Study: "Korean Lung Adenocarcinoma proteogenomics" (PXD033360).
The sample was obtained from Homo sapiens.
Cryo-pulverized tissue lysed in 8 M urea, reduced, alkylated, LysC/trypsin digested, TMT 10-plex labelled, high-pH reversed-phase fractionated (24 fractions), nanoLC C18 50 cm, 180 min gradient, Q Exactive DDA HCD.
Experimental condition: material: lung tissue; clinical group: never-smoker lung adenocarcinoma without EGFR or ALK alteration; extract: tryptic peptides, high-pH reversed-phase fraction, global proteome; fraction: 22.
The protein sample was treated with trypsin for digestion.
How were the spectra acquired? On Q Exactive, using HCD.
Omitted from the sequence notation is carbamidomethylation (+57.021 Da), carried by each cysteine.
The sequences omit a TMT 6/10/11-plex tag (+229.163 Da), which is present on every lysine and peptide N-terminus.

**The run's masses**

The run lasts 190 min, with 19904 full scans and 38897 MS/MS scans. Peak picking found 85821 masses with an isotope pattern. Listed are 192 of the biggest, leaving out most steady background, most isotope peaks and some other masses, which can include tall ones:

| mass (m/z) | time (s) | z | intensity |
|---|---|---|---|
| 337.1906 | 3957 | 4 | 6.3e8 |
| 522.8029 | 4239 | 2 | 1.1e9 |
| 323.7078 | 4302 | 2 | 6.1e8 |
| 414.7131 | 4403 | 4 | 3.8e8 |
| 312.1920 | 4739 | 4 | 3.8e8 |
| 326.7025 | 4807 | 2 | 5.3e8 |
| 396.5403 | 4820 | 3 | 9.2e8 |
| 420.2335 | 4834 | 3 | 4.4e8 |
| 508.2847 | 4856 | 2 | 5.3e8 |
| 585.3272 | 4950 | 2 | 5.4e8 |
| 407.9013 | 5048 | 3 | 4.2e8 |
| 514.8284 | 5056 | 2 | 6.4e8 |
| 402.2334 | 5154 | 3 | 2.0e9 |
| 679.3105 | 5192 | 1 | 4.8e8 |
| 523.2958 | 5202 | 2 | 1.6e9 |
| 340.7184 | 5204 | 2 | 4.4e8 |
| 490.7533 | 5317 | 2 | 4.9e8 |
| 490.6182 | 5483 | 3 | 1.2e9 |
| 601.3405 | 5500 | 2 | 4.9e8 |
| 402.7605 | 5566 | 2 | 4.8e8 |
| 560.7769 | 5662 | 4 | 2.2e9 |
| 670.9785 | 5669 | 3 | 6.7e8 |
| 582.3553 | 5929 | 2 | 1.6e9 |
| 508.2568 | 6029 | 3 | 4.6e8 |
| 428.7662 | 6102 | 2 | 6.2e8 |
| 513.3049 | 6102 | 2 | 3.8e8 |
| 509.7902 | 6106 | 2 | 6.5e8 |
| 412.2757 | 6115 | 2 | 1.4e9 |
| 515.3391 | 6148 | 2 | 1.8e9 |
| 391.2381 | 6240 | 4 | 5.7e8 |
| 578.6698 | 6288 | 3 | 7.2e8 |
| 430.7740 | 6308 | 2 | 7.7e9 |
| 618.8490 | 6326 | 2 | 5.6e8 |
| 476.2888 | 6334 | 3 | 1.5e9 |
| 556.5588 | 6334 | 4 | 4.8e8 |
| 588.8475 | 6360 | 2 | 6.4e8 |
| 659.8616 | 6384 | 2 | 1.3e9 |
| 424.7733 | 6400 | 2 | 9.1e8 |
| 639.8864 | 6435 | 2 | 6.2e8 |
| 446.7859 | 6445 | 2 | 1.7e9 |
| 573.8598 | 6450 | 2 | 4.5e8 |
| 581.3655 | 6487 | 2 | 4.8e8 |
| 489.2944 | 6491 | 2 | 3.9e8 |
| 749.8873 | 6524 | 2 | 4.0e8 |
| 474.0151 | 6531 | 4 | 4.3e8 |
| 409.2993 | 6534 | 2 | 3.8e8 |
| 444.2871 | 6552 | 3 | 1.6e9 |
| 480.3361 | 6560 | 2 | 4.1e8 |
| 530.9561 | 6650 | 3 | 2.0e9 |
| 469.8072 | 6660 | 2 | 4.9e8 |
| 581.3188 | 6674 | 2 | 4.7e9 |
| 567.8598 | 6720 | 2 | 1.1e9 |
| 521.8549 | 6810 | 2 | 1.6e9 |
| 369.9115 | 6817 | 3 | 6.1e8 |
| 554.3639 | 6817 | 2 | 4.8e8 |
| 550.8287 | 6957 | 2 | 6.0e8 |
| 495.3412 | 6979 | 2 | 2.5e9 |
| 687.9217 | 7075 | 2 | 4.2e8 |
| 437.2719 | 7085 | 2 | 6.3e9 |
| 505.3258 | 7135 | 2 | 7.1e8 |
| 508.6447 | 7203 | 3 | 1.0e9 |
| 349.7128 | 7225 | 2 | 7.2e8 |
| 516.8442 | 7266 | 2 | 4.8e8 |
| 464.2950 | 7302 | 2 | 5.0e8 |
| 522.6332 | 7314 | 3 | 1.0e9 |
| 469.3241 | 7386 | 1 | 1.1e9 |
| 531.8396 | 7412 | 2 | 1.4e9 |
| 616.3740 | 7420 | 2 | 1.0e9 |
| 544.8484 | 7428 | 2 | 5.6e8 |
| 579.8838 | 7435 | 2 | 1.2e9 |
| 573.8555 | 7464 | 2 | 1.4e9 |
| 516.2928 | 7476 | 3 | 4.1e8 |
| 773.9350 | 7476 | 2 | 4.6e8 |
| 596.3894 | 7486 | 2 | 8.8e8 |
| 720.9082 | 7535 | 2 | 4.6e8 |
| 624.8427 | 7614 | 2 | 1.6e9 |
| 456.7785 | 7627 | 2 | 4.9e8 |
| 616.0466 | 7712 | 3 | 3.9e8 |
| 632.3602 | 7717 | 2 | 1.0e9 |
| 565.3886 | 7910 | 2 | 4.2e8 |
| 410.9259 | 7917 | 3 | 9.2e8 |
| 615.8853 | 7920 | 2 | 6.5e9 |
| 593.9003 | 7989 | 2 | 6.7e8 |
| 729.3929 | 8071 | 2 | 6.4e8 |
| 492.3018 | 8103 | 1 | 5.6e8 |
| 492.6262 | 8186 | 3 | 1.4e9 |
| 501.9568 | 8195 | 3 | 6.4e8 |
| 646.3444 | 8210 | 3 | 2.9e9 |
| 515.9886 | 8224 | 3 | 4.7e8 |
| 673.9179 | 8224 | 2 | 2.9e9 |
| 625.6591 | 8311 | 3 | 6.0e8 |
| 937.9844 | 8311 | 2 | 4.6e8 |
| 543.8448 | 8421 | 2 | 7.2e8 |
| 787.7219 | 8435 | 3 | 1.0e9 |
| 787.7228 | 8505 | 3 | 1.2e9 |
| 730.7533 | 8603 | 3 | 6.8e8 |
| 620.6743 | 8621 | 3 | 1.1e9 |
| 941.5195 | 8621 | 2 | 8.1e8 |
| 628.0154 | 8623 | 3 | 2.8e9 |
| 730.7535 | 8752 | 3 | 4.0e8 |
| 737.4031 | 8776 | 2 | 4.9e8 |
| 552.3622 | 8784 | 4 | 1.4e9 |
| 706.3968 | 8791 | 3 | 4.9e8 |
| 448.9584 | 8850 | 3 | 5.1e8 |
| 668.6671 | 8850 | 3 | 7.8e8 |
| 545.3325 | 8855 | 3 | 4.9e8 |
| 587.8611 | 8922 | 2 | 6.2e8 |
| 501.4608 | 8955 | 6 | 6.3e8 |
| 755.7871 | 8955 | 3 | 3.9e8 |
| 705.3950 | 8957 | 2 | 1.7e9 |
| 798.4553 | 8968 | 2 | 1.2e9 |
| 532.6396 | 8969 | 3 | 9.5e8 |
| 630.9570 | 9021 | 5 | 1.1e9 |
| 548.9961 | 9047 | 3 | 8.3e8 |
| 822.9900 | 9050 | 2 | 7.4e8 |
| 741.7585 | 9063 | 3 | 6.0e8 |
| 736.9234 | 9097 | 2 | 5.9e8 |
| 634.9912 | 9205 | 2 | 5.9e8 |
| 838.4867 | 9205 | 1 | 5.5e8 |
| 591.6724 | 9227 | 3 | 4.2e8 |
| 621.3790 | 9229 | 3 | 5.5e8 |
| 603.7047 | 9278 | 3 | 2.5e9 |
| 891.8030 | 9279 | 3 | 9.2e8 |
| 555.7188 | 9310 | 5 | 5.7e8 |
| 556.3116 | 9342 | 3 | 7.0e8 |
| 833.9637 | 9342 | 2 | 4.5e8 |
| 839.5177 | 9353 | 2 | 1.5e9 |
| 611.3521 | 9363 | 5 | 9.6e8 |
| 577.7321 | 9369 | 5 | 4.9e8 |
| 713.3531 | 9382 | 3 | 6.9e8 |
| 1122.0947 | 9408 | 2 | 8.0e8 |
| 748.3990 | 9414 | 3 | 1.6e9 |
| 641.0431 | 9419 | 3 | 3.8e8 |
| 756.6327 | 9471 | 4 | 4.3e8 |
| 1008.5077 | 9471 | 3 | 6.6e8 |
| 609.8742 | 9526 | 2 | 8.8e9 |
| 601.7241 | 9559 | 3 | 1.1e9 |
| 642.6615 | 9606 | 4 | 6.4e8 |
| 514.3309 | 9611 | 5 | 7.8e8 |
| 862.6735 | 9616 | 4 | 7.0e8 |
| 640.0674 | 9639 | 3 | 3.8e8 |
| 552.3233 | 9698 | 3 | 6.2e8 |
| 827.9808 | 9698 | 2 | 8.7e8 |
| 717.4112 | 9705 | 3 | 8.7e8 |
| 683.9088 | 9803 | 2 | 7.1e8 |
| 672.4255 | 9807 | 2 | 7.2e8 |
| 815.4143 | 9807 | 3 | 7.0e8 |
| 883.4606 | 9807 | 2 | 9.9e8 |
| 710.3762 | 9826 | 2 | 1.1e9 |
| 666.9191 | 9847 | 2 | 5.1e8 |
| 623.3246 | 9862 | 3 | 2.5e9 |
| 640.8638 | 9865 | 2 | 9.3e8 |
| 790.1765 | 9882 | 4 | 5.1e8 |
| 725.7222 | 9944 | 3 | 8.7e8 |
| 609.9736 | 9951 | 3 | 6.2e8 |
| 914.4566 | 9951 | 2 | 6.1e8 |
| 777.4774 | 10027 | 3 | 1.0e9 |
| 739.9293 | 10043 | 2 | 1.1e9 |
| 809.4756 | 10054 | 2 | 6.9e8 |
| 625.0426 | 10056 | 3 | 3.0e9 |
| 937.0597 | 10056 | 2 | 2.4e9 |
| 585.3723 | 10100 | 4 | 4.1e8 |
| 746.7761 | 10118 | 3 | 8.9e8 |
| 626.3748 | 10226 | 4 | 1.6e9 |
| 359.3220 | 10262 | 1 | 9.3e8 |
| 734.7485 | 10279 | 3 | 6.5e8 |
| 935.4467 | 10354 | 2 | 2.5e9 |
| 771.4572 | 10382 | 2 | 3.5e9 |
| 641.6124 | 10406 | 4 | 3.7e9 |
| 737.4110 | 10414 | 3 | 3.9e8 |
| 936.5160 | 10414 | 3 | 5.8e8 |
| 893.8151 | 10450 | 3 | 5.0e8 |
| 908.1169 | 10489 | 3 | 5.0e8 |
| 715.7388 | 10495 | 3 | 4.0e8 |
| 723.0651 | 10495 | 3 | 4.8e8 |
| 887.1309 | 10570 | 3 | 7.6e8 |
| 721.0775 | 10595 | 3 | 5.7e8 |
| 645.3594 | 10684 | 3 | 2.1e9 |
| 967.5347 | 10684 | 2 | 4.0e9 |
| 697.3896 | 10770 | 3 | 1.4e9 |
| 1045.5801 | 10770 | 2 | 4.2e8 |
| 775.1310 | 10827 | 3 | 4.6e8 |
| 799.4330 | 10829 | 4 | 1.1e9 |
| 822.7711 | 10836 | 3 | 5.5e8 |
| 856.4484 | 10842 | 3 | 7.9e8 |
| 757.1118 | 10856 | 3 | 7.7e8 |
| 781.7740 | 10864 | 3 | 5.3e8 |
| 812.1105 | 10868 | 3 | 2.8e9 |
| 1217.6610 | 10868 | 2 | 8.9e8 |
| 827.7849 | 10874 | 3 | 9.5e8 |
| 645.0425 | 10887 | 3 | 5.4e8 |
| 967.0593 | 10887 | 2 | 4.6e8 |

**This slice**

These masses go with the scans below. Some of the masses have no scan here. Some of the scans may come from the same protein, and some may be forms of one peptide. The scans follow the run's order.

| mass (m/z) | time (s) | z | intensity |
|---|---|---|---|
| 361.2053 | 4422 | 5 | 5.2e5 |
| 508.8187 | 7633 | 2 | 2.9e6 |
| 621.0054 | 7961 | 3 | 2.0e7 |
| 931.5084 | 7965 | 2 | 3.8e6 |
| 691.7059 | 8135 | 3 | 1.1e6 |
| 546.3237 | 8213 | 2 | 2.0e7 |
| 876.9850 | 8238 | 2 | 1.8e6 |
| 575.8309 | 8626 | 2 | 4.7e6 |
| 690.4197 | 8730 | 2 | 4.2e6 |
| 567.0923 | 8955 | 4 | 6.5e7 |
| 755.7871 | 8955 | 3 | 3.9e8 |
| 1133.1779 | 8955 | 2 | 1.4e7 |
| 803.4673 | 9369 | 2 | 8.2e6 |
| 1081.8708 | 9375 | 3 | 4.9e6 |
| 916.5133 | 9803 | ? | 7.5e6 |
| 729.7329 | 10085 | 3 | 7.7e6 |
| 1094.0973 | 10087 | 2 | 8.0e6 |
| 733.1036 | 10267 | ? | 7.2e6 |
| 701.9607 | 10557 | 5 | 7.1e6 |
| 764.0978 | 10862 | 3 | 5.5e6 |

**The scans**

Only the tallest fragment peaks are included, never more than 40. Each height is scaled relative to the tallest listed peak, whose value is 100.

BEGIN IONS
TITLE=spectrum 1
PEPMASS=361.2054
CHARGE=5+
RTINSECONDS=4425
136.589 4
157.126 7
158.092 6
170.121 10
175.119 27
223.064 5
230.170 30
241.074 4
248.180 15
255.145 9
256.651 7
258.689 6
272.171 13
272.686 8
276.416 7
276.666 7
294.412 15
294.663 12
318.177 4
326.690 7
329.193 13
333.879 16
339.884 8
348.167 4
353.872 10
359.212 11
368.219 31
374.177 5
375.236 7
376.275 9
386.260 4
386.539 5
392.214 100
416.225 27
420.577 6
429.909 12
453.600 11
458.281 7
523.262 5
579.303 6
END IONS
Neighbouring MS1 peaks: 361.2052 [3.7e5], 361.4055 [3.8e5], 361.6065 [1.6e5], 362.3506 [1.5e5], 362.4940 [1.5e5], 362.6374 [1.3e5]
Plausible peptides: {"HERPPGRDIVSGPR": 0.95}
Protein: Apoptosis-stimulating of p53 protein 2 (TP53BP2, Q13625)
Interpreted peaks:
  175.119 y(1)
  272.171 y(2)
  136.589 y(2)^2
  329.193 y(3)
  416.225 y(4)
  326.690 b(3)^2
  353.872 b(7)^3
  392.214 b(8)^3
  429.909 b(9)^3
  158.092 y(1)-NH3
  255.145 y(2)-NH3
  318.177 b(3)-NH3^2
  579.303 b(8)-NH3^2
  523.262 int(PPGRD)
  230.170 intact tag

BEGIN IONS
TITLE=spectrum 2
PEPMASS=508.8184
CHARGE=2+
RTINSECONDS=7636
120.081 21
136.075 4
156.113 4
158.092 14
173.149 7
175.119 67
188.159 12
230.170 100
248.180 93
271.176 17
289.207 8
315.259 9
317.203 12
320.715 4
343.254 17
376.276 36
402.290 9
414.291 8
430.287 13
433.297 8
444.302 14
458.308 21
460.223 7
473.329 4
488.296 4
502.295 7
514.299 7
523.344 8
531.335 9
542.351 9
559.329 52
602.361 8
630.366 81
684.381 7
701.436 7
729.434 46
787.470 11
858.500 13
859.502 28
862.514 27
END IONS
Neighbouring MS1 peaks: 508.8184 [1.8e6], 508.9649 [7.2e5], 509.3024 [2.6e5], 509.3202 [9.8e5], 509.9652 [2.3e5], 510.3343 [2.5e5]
Plausible peptides: {"SLEAVIR": 0.95}
Protein: Histone deacetylase 7 (HDAC7, Q8WUI4)
Interpreted peaks:
  175.119 y(1)
  458.308 y(4)
  317.203 b(1)
  430.287 b(2)
  559.329 b(3)
  630.366 b(4)
  729.434 b(5)
  158.092 y(1)-NH3
  271.176 y(2)-NH3
  289.207 a(1)
  402.290 a(2)
  531.335 a(3)
  701.436 a(5)
  230.170 intact tag

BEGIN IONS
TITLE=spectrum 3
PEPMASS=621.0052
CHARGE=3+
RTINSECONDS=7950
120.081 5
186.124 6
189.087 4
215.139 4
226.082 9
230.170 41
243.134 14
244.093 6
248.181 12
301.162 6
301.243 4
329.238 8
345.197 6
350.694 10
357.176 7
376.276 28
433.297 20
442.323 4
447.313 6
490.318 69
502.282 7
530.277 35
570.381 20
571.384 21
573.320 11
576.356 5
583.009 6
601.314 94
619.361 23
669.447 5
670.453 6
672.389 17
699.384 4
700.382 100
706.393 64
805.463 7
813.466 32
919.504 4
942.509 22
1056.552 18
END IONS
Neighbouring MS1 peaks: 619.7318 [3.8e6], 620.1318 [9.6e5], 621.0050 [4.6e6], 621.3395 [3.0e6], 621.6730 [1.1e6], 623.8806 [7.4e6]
Plausible peptides: {"DGQAVLENVSEGGK": 0.99}
Protein: N-acylglucosamine 2-epimerase (RENBP, P51606)
Interpreted peaks:
  376.276 y(1)
  433.297 y(2)
  490.318 y(3)
  619.361 y(4)
  706.393 y(5)
  805.463 y(6)
  919.504 y(7)
  345.197 b(1)
  530.277 b(3)
  601.314 b(4)
  700.382 b(5)
  813.466 b(6)
  942.509 b(7)
  1056.552 b(8)
  502.282 a(3)
  573.320 a(4)
  672.389 a(5)
  215.139 int(LE-CO)
  226.082 int(EN-H2O)
  243.134 int(LE)
  244.093 int(EN)
  357.176 int(LEN)
  230.170 intact tag

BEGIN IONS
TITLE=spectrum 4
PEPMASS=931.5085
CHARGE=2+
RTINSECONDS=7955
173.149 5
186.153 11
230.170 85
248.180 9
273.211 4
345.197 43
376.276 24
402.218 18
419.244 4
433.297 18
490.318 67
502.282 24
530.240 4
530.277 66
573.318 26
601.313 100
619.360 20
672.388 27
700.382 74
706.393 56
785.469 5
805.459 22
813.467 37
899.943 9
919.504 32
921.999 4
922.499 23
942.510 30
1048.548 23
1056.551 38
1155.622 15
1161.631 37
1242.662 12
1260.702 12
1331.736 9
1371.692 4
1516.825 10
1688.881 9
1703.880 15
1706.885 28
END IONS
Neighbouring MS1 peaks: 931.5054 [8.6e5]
Plausible peptides: {"DGQAVLENVSEGGK via the M+1 peak": 0.99}
Protein: N-acylglucosamine 2-epimerase (RENBP, P51606)
Interpreted peaks:
  376.276 y(1)
  433.297 y(2)
  490.318 y(3)
  619.360 y(4)
  706.393 y(5)
  805.459 y(6)
  919.504 y(7)
  1048.548 y(8)
  1161.631 y(9)
  1260.702 y(10)
  1331.736 y(11)
  1516.825 y(13)
  345.197 b(1)
  402.218 b(2)
  530.277 b(3)
  601.313 b(4)
  700.382 b(5)
  813.467 b(6)
  942.510 b(7)
  1056.551 b(8)
  1155.622 b(9)
  1242.662 b(10)
  1371.692 b(11)
  502.282 a(3)
  573.318 a(4)
  672.388 a(5)
  785.469 a(6)
  921.999 precursor-H2O^2
  922.499 precursor-NH3^2
  230.170 intact tag

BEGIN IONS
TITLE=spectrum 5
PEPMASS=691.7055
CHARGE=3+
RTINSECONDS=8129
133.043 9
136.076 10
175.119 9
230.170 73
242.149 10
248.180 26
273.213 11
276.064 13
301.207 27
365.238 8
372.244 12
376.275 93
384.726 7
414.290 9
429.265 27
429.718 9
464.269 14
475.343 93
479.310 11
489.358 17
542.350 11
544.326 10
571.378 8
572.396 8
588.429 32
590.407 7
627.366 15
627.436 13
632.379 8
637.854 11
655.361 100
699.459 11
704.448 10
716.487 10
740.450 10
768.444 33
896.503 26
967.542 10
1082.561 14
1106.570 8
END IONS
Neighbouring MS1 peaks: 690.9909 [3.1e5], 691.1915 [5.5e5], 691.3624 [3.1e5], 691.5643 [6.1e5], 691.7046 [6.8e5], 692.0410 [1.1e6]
Plausible peptides: {"AAGPELQADCDQIVK": 0.99}
Protein: Protein mono-ADP-ribosyltransferase PARP14 (PARP14, Q460N5)
Interpreted peaks:
  376.275 y(1)
  475.343 y(2)
  588.429 y(3)
  716.487 y(4)
  1106.570 y(7)
  301.207 b(1)
  372.244 b(2)
  429.265 b(3)
  655.361 b(5)
  768.444 b(6)
  896.503 b(7)
  967.542 b(8)
  1082.561 b(9)
  699.459 y(4)-NH3
  273.213 a(1)
  627.366 a(5)
  740.450 a(6)
  242.149 int(LQ)
  276.064 int(DC)
  133.043 imm. C(cam)
  230.170 intact tag

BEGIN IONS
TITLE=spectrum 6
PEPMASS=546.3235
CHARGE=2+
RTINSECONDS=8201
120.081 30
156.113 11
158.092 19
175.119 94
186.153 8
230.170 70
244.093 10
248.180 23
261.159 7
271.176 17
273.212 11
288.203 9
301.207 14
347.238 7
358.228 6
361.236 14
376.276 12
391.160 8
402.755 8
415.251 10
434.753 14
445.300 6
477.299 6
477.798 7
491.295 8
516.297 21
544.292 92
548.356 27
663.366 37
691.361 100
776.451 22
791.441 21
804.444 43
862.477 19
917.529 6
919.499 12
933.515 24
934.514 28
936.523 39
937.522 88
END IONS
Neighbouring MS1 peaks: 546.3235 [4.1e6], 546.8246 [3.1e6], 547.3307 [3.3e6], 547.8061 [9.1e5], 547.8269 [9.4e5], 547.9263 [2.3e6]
Plausible peptides: {"AGGEFLLR": 0.99}
Protein: N-acylglucosamine 2-epimerase (RENBP, P51606)
Interpreted peaks:
  175.119 y(1)
  288.203 y(2)
  548.356 y(4)
  791.441 y(7)
  301.207 b(1)
  358.228 b(2)
  415.251 b(3)
  544.292 b(4)
  691.361 b(5)
  804.444 b(6)
  917.529 b(7)
  158.092 y(1)-NH3
  271.176 y(2)-NH3
  273.212 a(1)
  516.297 a(4)
  663.366 a(5)
  776.451 a(6)
  244.093 int(GGE)
  261.159 int(FL)
  391.160 int(GGEF)
  120.081 imm. F
  230.170 intact tag

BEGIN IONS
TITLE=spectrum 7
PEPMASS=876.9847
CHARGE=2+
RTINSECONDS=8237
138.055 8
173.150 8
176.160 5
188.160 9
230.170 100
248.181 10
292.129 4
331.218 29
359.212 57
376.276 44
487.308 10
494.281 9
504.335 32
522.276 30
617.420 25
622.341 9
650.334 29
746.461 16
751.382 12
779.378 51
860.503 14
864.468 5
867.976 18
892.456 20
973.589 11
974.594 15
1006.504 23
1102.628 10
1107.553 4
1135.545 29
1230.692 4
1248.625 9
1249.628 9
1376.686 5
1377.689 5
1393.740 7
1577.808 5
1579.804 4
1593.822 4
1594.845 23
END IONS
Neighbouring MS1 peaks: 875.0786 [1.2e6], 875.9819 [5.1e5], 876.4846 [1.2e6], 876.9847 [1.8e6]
Plausible peptides: {"EYQELNELQK via the M+1 peak": 0.99}
Protein: Protein mono-ADP-ribosyltransferase PARP14 (PARP14, Q460N5)
Interpreted peaks:
  376.276 y(1)
  504.335 y(2)
  617.420 y(3)
  746.461 y(4)
  860.503 y(5)
  973.589 y(6)
  1102.628 y(7)
  1230.692 y(8)
  1393.740 y(9)
  359.212 b(1)
  522.276 b(2)
  650.334 b(3)
  779.378 b(4)
  892.456 b(5)
  1006.504 b(6)
  1135.545 b(7)
  1248.625 b(8)
  1376.686 b(9)
  487.308 y(2)-NH3
  331.218 a(1)
  494.281 a(2)
  622.341 a(3)
  751.382 a(4)
  864.468 a(5)
  1107.553 a(7)
  867.976 precursor-NH3^2
  292.129 int(YQ)
  230.170 intact tag
  974.594 y(6) iso1
  1249.628 b(8) iso1
  1377.689 b(9) iso1

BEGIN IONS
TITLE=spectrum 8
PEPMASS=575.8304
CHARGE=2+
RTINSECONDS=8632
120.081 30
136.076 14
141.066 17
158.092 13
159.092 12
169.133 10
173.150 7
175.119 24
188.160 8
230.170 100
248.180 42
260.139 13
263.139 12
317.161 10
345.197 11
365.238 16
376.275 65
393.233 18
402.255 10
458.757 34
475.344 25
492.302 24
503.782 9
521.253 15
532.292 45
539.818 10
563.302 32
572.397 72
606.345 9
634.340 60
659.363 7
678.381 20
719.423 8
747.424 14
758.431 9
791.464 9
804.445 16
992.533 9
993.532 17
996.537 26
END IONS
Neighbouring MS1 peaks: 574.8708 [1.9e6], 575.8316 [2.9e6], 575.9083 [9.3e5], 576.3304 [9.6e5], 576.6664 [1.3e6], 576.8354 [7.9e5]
Plausible peptides: {"YVWLQGR": 0.99}
Protein: N-acylglucosamine 2-epimerase (RENBP, P51606)
Interpreted peaks:
  175.119 y(1)
  659.363 y(5)
  758.431 y(6)
  393.233 b(1)
  492.302 b(2)
  678.381 b(3)
  791.464 b(4)
  158.092 y(1)-NH3
  365.238 a(1)
  136.076 imm. Y
  159.092 imm. W
  230.170 intact tag

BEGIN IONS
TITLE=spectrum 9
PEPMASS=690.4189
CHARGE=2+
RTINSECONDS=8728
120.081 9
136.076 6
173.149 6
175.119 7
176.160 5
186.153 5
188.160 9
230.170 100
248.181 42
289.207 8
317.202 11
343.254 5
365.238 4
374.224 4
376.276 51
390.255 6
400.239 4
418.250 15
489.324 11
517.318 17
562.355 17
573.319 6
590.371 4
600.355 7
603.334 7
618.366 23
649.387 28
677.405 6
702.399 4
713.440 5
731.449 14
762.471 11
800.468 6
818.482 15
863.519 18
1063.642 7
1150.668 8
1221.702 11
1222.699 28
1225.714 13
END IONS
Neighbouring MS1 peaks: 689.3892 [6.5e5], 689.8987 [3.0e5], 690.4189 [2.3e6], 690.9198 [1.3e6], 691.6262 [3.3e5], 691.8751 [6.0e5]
Plausible peptides: {"STVTLSWK": 0.99}
Protein: Apoptosis inhibitor 5 (API5, Q9BZZ5)
Interpreted peaks:
  376.276 y(1)
  562.355 y(2)
  649.387 y(3)
  762.471 y(4)
  863.519 y(5)
  1063.642 y(7)
  317.202 b(1)
  418.250 b(2)
  517.318 b(3)
  618.366 b(4)
  731.449 b(5)
  818.482 b(6)
  400.239 b(2)-H2O
  600.355 b(4)-H2O
  713.440 b(5)-H2O
  800.468 b(6)-H2O
  289.207 a(1)
  390.255 a(2)
  489.324 a(3)
  590.371 a(4)
  230.170 intact tag

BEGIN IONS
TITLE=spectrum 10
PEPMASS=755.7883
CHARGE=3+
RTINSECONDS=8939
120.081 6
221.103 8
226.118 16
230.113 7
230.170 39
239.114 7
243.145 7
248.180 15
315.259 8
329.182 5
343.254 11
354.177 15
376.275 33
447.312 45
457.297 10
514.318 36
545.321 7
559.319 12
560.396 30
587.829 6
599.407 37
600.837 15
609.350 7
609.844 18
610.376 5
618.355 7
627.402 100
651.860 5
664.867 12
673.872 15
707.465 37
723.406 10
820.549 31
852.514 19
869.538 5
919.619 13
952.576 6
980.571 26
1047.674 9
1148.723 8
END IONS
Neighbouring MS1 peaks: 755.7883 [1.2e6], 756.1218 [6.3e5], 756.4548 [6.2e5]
Plausible peptides: {"INGIPQQHTQVLFIAK": 0.99}
Protein: Cell adhesion molecule CEACAM5 (CEACAM5, P06731)
Interpreted peaks:
  376.275 y(1)
  447.312 y(2)
  560.396 y(3)
  707.465 y(4)
  820.549 y(5)
  919.619 y(6)
  1047.674 y(7)
  1148.723 y(8)
  343.254 b(1)
  457.297 b(2)
  514.318 b(3)
  627.402 b(4)
  852.514 b(6)
  980.571 b(7)
  559.319 b(8)^2
  609.844 b(9)^2
  673.872 b(10)^2
  723.406 b(11)^2
  610.376 b(4)-NH3
  600.837 b(9)-H2O^2
  664.867 b(10)-H2O^2
  315.259 a(1)
  599.407 a(4)
  952.576 a(7)
  221.103 int(HT-H2O)
  226.118 int(PQ)
  230.113 int(TQ)
  239.114 int(HT)
  329.182 int(TQV)
  354.177 int(PQQ)
  120.081 imm. F
  230.170 intact tag

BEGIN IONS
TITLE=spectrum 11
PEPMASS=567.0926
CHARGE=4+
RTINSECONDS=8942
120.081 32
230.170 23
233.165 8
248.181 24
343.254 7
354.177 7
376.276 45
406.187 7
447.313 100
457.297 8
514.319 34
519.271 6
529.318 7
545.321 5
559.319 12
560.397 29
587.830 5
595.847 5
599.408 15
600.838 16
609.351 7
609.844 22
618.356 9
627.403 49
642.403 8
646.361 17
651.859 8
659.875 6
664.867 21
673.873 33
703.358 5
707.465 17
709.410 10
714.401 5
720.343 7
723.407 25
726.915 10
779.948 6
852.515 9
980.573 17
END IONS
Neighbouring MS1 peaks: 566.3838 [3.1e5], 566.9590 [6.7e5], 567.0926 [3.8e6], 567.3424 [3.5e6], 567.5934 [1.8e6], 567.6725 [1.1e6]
The same neutral mass as scan 10, at another charge and at about the same time. Recurring here: that scan's b(8)^2, b(9)^2, b(10)^2, b(11)^2, y(1), y(2), y(3) and y(4).
Plausible peptides: {"INGIPQQHTQVLFIAK": 0.99}
Protein: Cell adhesion molecule CEACAM5 (CEACAM5, P06731)
Interpreted peaks:
  376.276 y(1)
  447.313 y(2)
  560.397 y(3)
  707.465 y(4)
  343.254 b(1)
  457.297 b(2)
  514.319 b(3)
  627.403 b(4)
  852.515 b(6)
  980.573 b(7)
  559.319 b(8)^2
  609.844 b(9)^2
  673.873 b(10)^2
  723.407 b(11)^2
  779.948 b(12)^2
  600.838 b(9)-H2O^2
  664.867 b(10)-H2O^2
  714.401 b(11)-H2O^2
  599.408 a(4)
  354.177 int(PQQ)
  720.343 int(PQQHTQ)
  120.081 imm. F
  230.170 intact tag

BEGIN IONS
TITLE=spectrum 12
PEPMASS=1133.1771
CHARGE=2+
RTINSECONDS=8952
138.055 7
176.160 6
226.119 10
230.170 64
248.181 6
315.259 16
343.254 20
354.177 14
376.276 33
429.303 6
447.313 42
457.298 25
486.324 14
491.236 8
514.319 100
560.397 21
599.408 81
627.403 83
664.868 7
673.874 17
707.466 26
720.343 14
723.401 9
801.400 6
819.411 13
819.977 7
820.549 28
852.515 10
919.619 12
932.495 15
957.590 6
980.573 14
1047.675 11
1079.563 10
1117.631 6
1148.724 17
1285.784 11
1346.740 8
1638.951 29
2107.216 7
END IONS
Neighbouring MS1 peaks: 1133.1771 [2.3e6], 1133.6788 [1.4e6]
Same neutral mass as scan 11, in a different charge state and at about the same time. The peaks in common include that scan's b(6), b(7), b(10)^2, b(11)^2, y(1), y(2), y(3) and y(4).
Plausible peptides: {"INGIPQQHTQVLFIAK": 0.99}
Protein: Cell adhesion molecule CEACAM5 (CEACAM5, P06731)
Interpreted peaks:
  376.276 y(1)
  447.313 y(2)
  560.397 y(3)
  707.466 y(4)
  820.549 y(5)
  919.619 y(6)
  1047.675 y(7)
  1148.724 y(8)
  1285.784 y(9)
  1638.951 y(12)
  819.977 y(12)^2
  343.254 b(1)
  457.298 b(2)
  514.319 b(3)
  627.403 b(4)
  852.515 b(6)
  980.573 b(7)
  1117.631 b(8)
  1346.740 b(10)
  673.874 b(10)^2
  723.401 b(11)^2
  664.868 b(10)-H2O^2
  315.259 a(1)
  429.303 a(2)
  486.324 a(3)
  599.408 a(4)
  226.119 int(PQ)
  354.177 int(PQQ)
  491.236 int(PQQH)
  720.343 int(PQQHTQ)
  230.170 intact tag

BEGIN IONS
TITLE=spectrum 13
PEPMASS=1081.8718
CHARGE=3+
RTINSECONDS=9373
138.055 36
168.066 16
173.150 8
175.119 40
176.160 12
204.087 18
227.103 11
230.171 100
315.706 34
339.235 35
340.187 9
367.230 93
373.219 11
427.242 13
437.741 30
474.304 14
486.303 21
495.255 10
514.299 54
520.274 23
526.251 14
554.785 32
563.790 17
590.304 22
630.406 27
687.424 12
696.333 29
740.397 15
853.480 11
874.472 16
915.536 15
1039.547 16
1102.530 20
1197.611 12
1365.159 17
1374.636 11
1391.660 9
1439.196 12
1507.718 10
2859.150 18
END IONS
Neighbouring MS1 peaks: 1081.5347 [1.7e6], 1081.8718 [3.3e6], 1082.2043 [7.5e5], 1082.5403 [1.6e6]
Plausible peptides: {"HFPELADSAINAQLDLCEDEDVSIRR via the M+1 peak": 0.99}
Protein: Apoptosis inhibitor 5 (API5, Q9BZZ5)
Interpreted peaks:
  175.119 y(1)
  630.406 y(5)
  315.706 y(5)^2
  373.219 y(6)^2
  874.472 y(7)
  437.741 y(7)^2
  495.255 y(8)^2
  1391.660 y(11)
  696.333 y(11)^2
  1102.530 y(19)^2
  1365.159 y(24)^2
  367.230 b(1)
  514.299 b(2)
  740.397 b(4)
  853.480 b(5)
  427.242 b(5)^2
  1039.547 b(7)
  520.274 b(7)^2
  563.790 b(8)^2
  1197.611 b(9)
  1374.636 y(11)-NH3
  554.785 b(8)-H2O^2
  590.304 b(9)-H2O^2
  339.235 a(1)
  486.303 a(2)
  227.103 int(PE)
  340.187 int(PEL)
  526.251 int(PELAD)
  230.171 intact tag

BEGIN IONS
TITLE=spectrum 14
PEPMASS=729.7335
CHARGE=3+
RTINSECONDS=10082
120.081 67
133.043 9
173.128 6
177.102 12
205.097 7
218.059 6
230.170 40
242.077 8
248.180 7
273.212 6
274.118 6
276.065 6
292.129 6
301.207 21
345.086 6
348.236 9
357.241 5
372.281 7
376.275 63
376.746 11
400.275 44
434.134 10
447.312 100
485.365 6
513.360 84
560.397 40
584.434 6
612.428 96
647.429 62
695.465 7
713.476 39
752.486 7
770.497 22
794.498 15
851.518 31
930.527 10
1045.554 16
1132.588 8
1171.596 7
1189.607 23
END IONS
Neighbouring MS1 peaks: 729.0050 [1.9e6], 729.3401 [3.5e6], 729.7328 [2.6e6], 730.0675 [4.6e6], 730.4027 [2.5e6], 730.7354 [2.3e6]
Plausible peptides: {"AVLVTGCDSGFGFSLAK": 0.99}
Protein: D-beta-hydroxybutyrate dehydrogenase, mitochondrial (BDH1, Q02338)
Interpreted peaks:
  376.275 y(1)
  447.312 y(2)
  560.397 y(3)
  647.429 y(4)
  794.498 y(5)
  851.518 y(6)
  301.207 b(1)
  400.275 b(2)
  513.360 b(3)
  612.428 b(4)
  713.476 b(5)
  770.497 b(6)
  930.527 b(7)
  1045.554 b(8)
  1132.588 b(9)
  1189.607 b(10)
  695.465 b(5)-H2O
  752.486 b(6)-H2O
  1171.596 b(10)-H2O
  273.212 a(1)
  372.281 a(2)
  485.365 a(3)
  584.434 a(4)
  177.102 int(GF-CO)
  205.097 int(GF)
  218.059 int(GC)
  274.118 int(SGF-H2O)
  276.065 int(CD)
  292.129 int(SGF)
  434.134 int(TGCD)
  120.081 imm. F
  133.043 imm. C(cam)
  230.170 intact tag

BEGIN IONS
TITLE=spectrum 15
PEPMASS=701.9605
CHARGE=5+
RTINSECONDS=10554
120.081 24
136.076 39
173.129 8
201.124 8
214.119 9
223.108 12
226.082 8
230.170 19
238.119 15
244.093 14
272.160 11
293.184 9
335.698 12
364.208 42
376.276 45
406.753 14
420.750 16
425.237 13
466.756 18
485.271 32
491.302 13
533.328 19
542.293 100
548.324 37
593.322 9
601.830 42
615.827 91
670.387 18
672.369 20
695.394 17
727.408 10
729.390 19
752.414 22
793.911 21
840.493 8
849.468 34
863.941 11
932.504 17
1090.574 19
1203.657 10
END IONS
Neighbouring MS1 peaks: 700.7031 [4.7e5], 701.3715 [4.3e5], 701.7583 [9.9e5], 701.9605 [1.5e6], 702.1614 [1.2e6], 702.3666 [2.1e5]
Plausible peptides: {"GVFHGIENFINEASYMSILGM[+15.9949]TPGFGDK": 0.50, "GVFHGIENFINEASYM[+15.9949]SILGMTPGFGDK": 0.40}
The doubt is over which residue is modified.
Protein: Glutamate dehydrogenase 1, mitochondrial (GLUD1, P00367)
Interpreted peaks under the best match:
  376.276 y(1)
  491.302 y(2)
  548.324 y(3)
  695.394 y(4)
  752.414 y(5)
  849.468 y(6)
  425.237 y(6)^2
  533.328 b(3)
  670.387 b(4)
  335.698 b(4)^2
  727.408 b(5)
  364.208 b(5)^2
  840.493 b(6)
  420.750 b(6)^2
  485.271 b(7)^2
  542.293 b(8)^2
  615.827 b(9)^2
  672.369 b(10)^2
  729.390 b(11)^2
  793.911 b(12)^2
  932.504 y(7)-H2O
  466.756 y(7)-H2O^2
  1090.574 y(9)-CH4SO
  1203.657 y(10)-CH4SO
  863.941 b(14)-H2O^2
  173.129 int(SI-CO)
  201.124 int(SI)
  226.082 int(EN-H2O)
  244.093 int(EN)
  120.081 imm. F
  136.076 imm. Y
  230.170 intact tag

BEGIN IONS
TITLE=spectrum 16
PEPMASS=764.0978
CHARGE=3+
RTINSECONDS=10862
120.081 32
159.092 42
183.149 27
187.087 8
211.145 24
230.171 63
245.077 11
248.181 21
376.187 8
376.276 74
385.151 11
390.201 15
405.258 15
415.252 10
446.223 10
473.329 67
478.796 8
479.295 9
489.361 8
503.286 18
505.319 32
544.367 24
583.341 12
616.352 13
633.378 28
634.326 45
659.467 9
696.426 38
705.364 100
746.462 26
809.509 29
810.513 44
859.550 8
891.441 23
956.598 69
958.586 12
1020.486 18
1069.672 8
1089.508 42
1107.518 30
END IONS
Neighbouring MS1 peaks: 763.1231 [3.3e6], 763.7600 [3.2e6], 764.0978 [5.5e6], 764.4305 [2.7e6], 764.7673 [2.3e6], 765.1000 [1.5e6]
Plausible peptides: {"CLMAWESIIPLLQEK via the M+1 peak": 0.99}
Protein: Sorting nexin-30 (SNX30, Q5VWJ9)
Interpreted peaks:
  376.276 y(1)
  505.319 y(2)
  633.378 y(3)
  746.462 y(4)
  859.550 y(5)
  956.598 y(6)
  390.201 b(1)
  503.286 b(2)
  634.326 b(3)
  705.364 b(4)
  891.441 b(5)
  1020.486 b(6)
  1107.518 b(7)
  616.352 y(3)-NH3
  1089.508 b(7)-H2O
  183.149 int(IP-CO)
  211.145 int(IP)
  159.092 imm. W
  230.171 intact tag

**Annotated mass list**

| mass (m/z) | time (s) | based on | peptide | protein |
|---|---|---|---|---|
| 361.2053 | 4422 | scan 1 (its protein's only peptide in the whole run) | HERPPGRDIVSGPR | TP53BP2 (rests on one peptide) |
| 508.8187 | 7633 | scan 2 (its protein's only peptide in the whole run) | SLEAVIR | HDAC7 (rests on one peptide) |
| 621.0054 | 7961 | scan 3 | DGQAVLENVSEGGK | RENBP |
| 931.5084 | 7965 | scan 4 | DGQAVLENVSEGGK via the M+1 peak | RENBP |
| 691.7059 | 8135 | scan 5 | AAGPELQADCDQIVK | PARP14 |
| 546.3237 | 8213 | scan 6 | AGGEFLLR | RENBP |
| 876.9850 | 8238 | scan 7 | EYQELNELQK via the M+1 peak | PARP14 |
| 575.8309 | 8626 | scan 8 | YVWLQGR | RENBP |
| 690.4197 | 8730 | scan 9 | STVTLSWK | API5 |
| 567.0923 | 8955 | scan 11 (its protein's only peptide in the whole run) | INGIPQQHTQVLFIAK | CEACAM5 (rests on one peptide) |
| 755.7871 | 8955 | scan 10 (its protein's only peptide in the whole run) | INGIPQQHTQVLFIAK | CEACAM5 (rests on one peptide) |
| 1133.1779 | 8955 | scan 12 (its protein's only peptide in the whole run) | INGIPQQHTQVLFIAK | CEACAM5 (rests on one peptide) |
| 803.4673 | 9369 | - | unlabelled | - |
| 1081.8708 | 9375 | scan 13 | HFPELADSAINAQLDLCEDEDVSIRR via the M+1 peak | API5 |
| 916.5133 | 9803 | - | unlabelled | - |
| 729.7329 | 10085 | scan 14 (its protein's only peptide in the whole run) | AVLVTGCDSGFGFSLAK | BDH1 (rests on one peptide) |
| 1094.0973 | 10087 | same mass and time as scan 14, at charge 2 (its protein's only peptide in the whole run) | AVLVTGCDSGFGFSLAK | BDH1 (rests on one peptide) |
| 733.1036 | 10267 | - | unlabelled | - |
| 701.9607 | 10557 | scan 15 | GVFHGIENFINEASYMSILGM[+15.9949]TPGFGDK (site uncertain) | GLUD1 |
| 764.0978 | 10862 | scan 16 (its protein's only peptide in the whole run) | CLMAWESIIPLLQEK via the M+1 peak | SNX30 (rests on one peptide) |

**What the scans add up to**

- Scans 3, 4, 6 and 8: 3 peptides of N-acylglucosamine 2-epimerase (RENBP, P51606). These scans cover residues 64-70, 96-103 and 231-244 of its 427 residues.
- Scans 5 and 7: 2 peptides of Protein mono-ADP-ribosyltransferase PARP14 (PARP14, Q460N5). These scans cover residues 840-854 and 1471-1480 of its 1801 residues.
- Scans 9 and 13: 2 peptides of Apoptosis inhibitor 5 (API5, Q9BZZ5). These scans cover residues 55-80 and 437-444 of its 524 residues.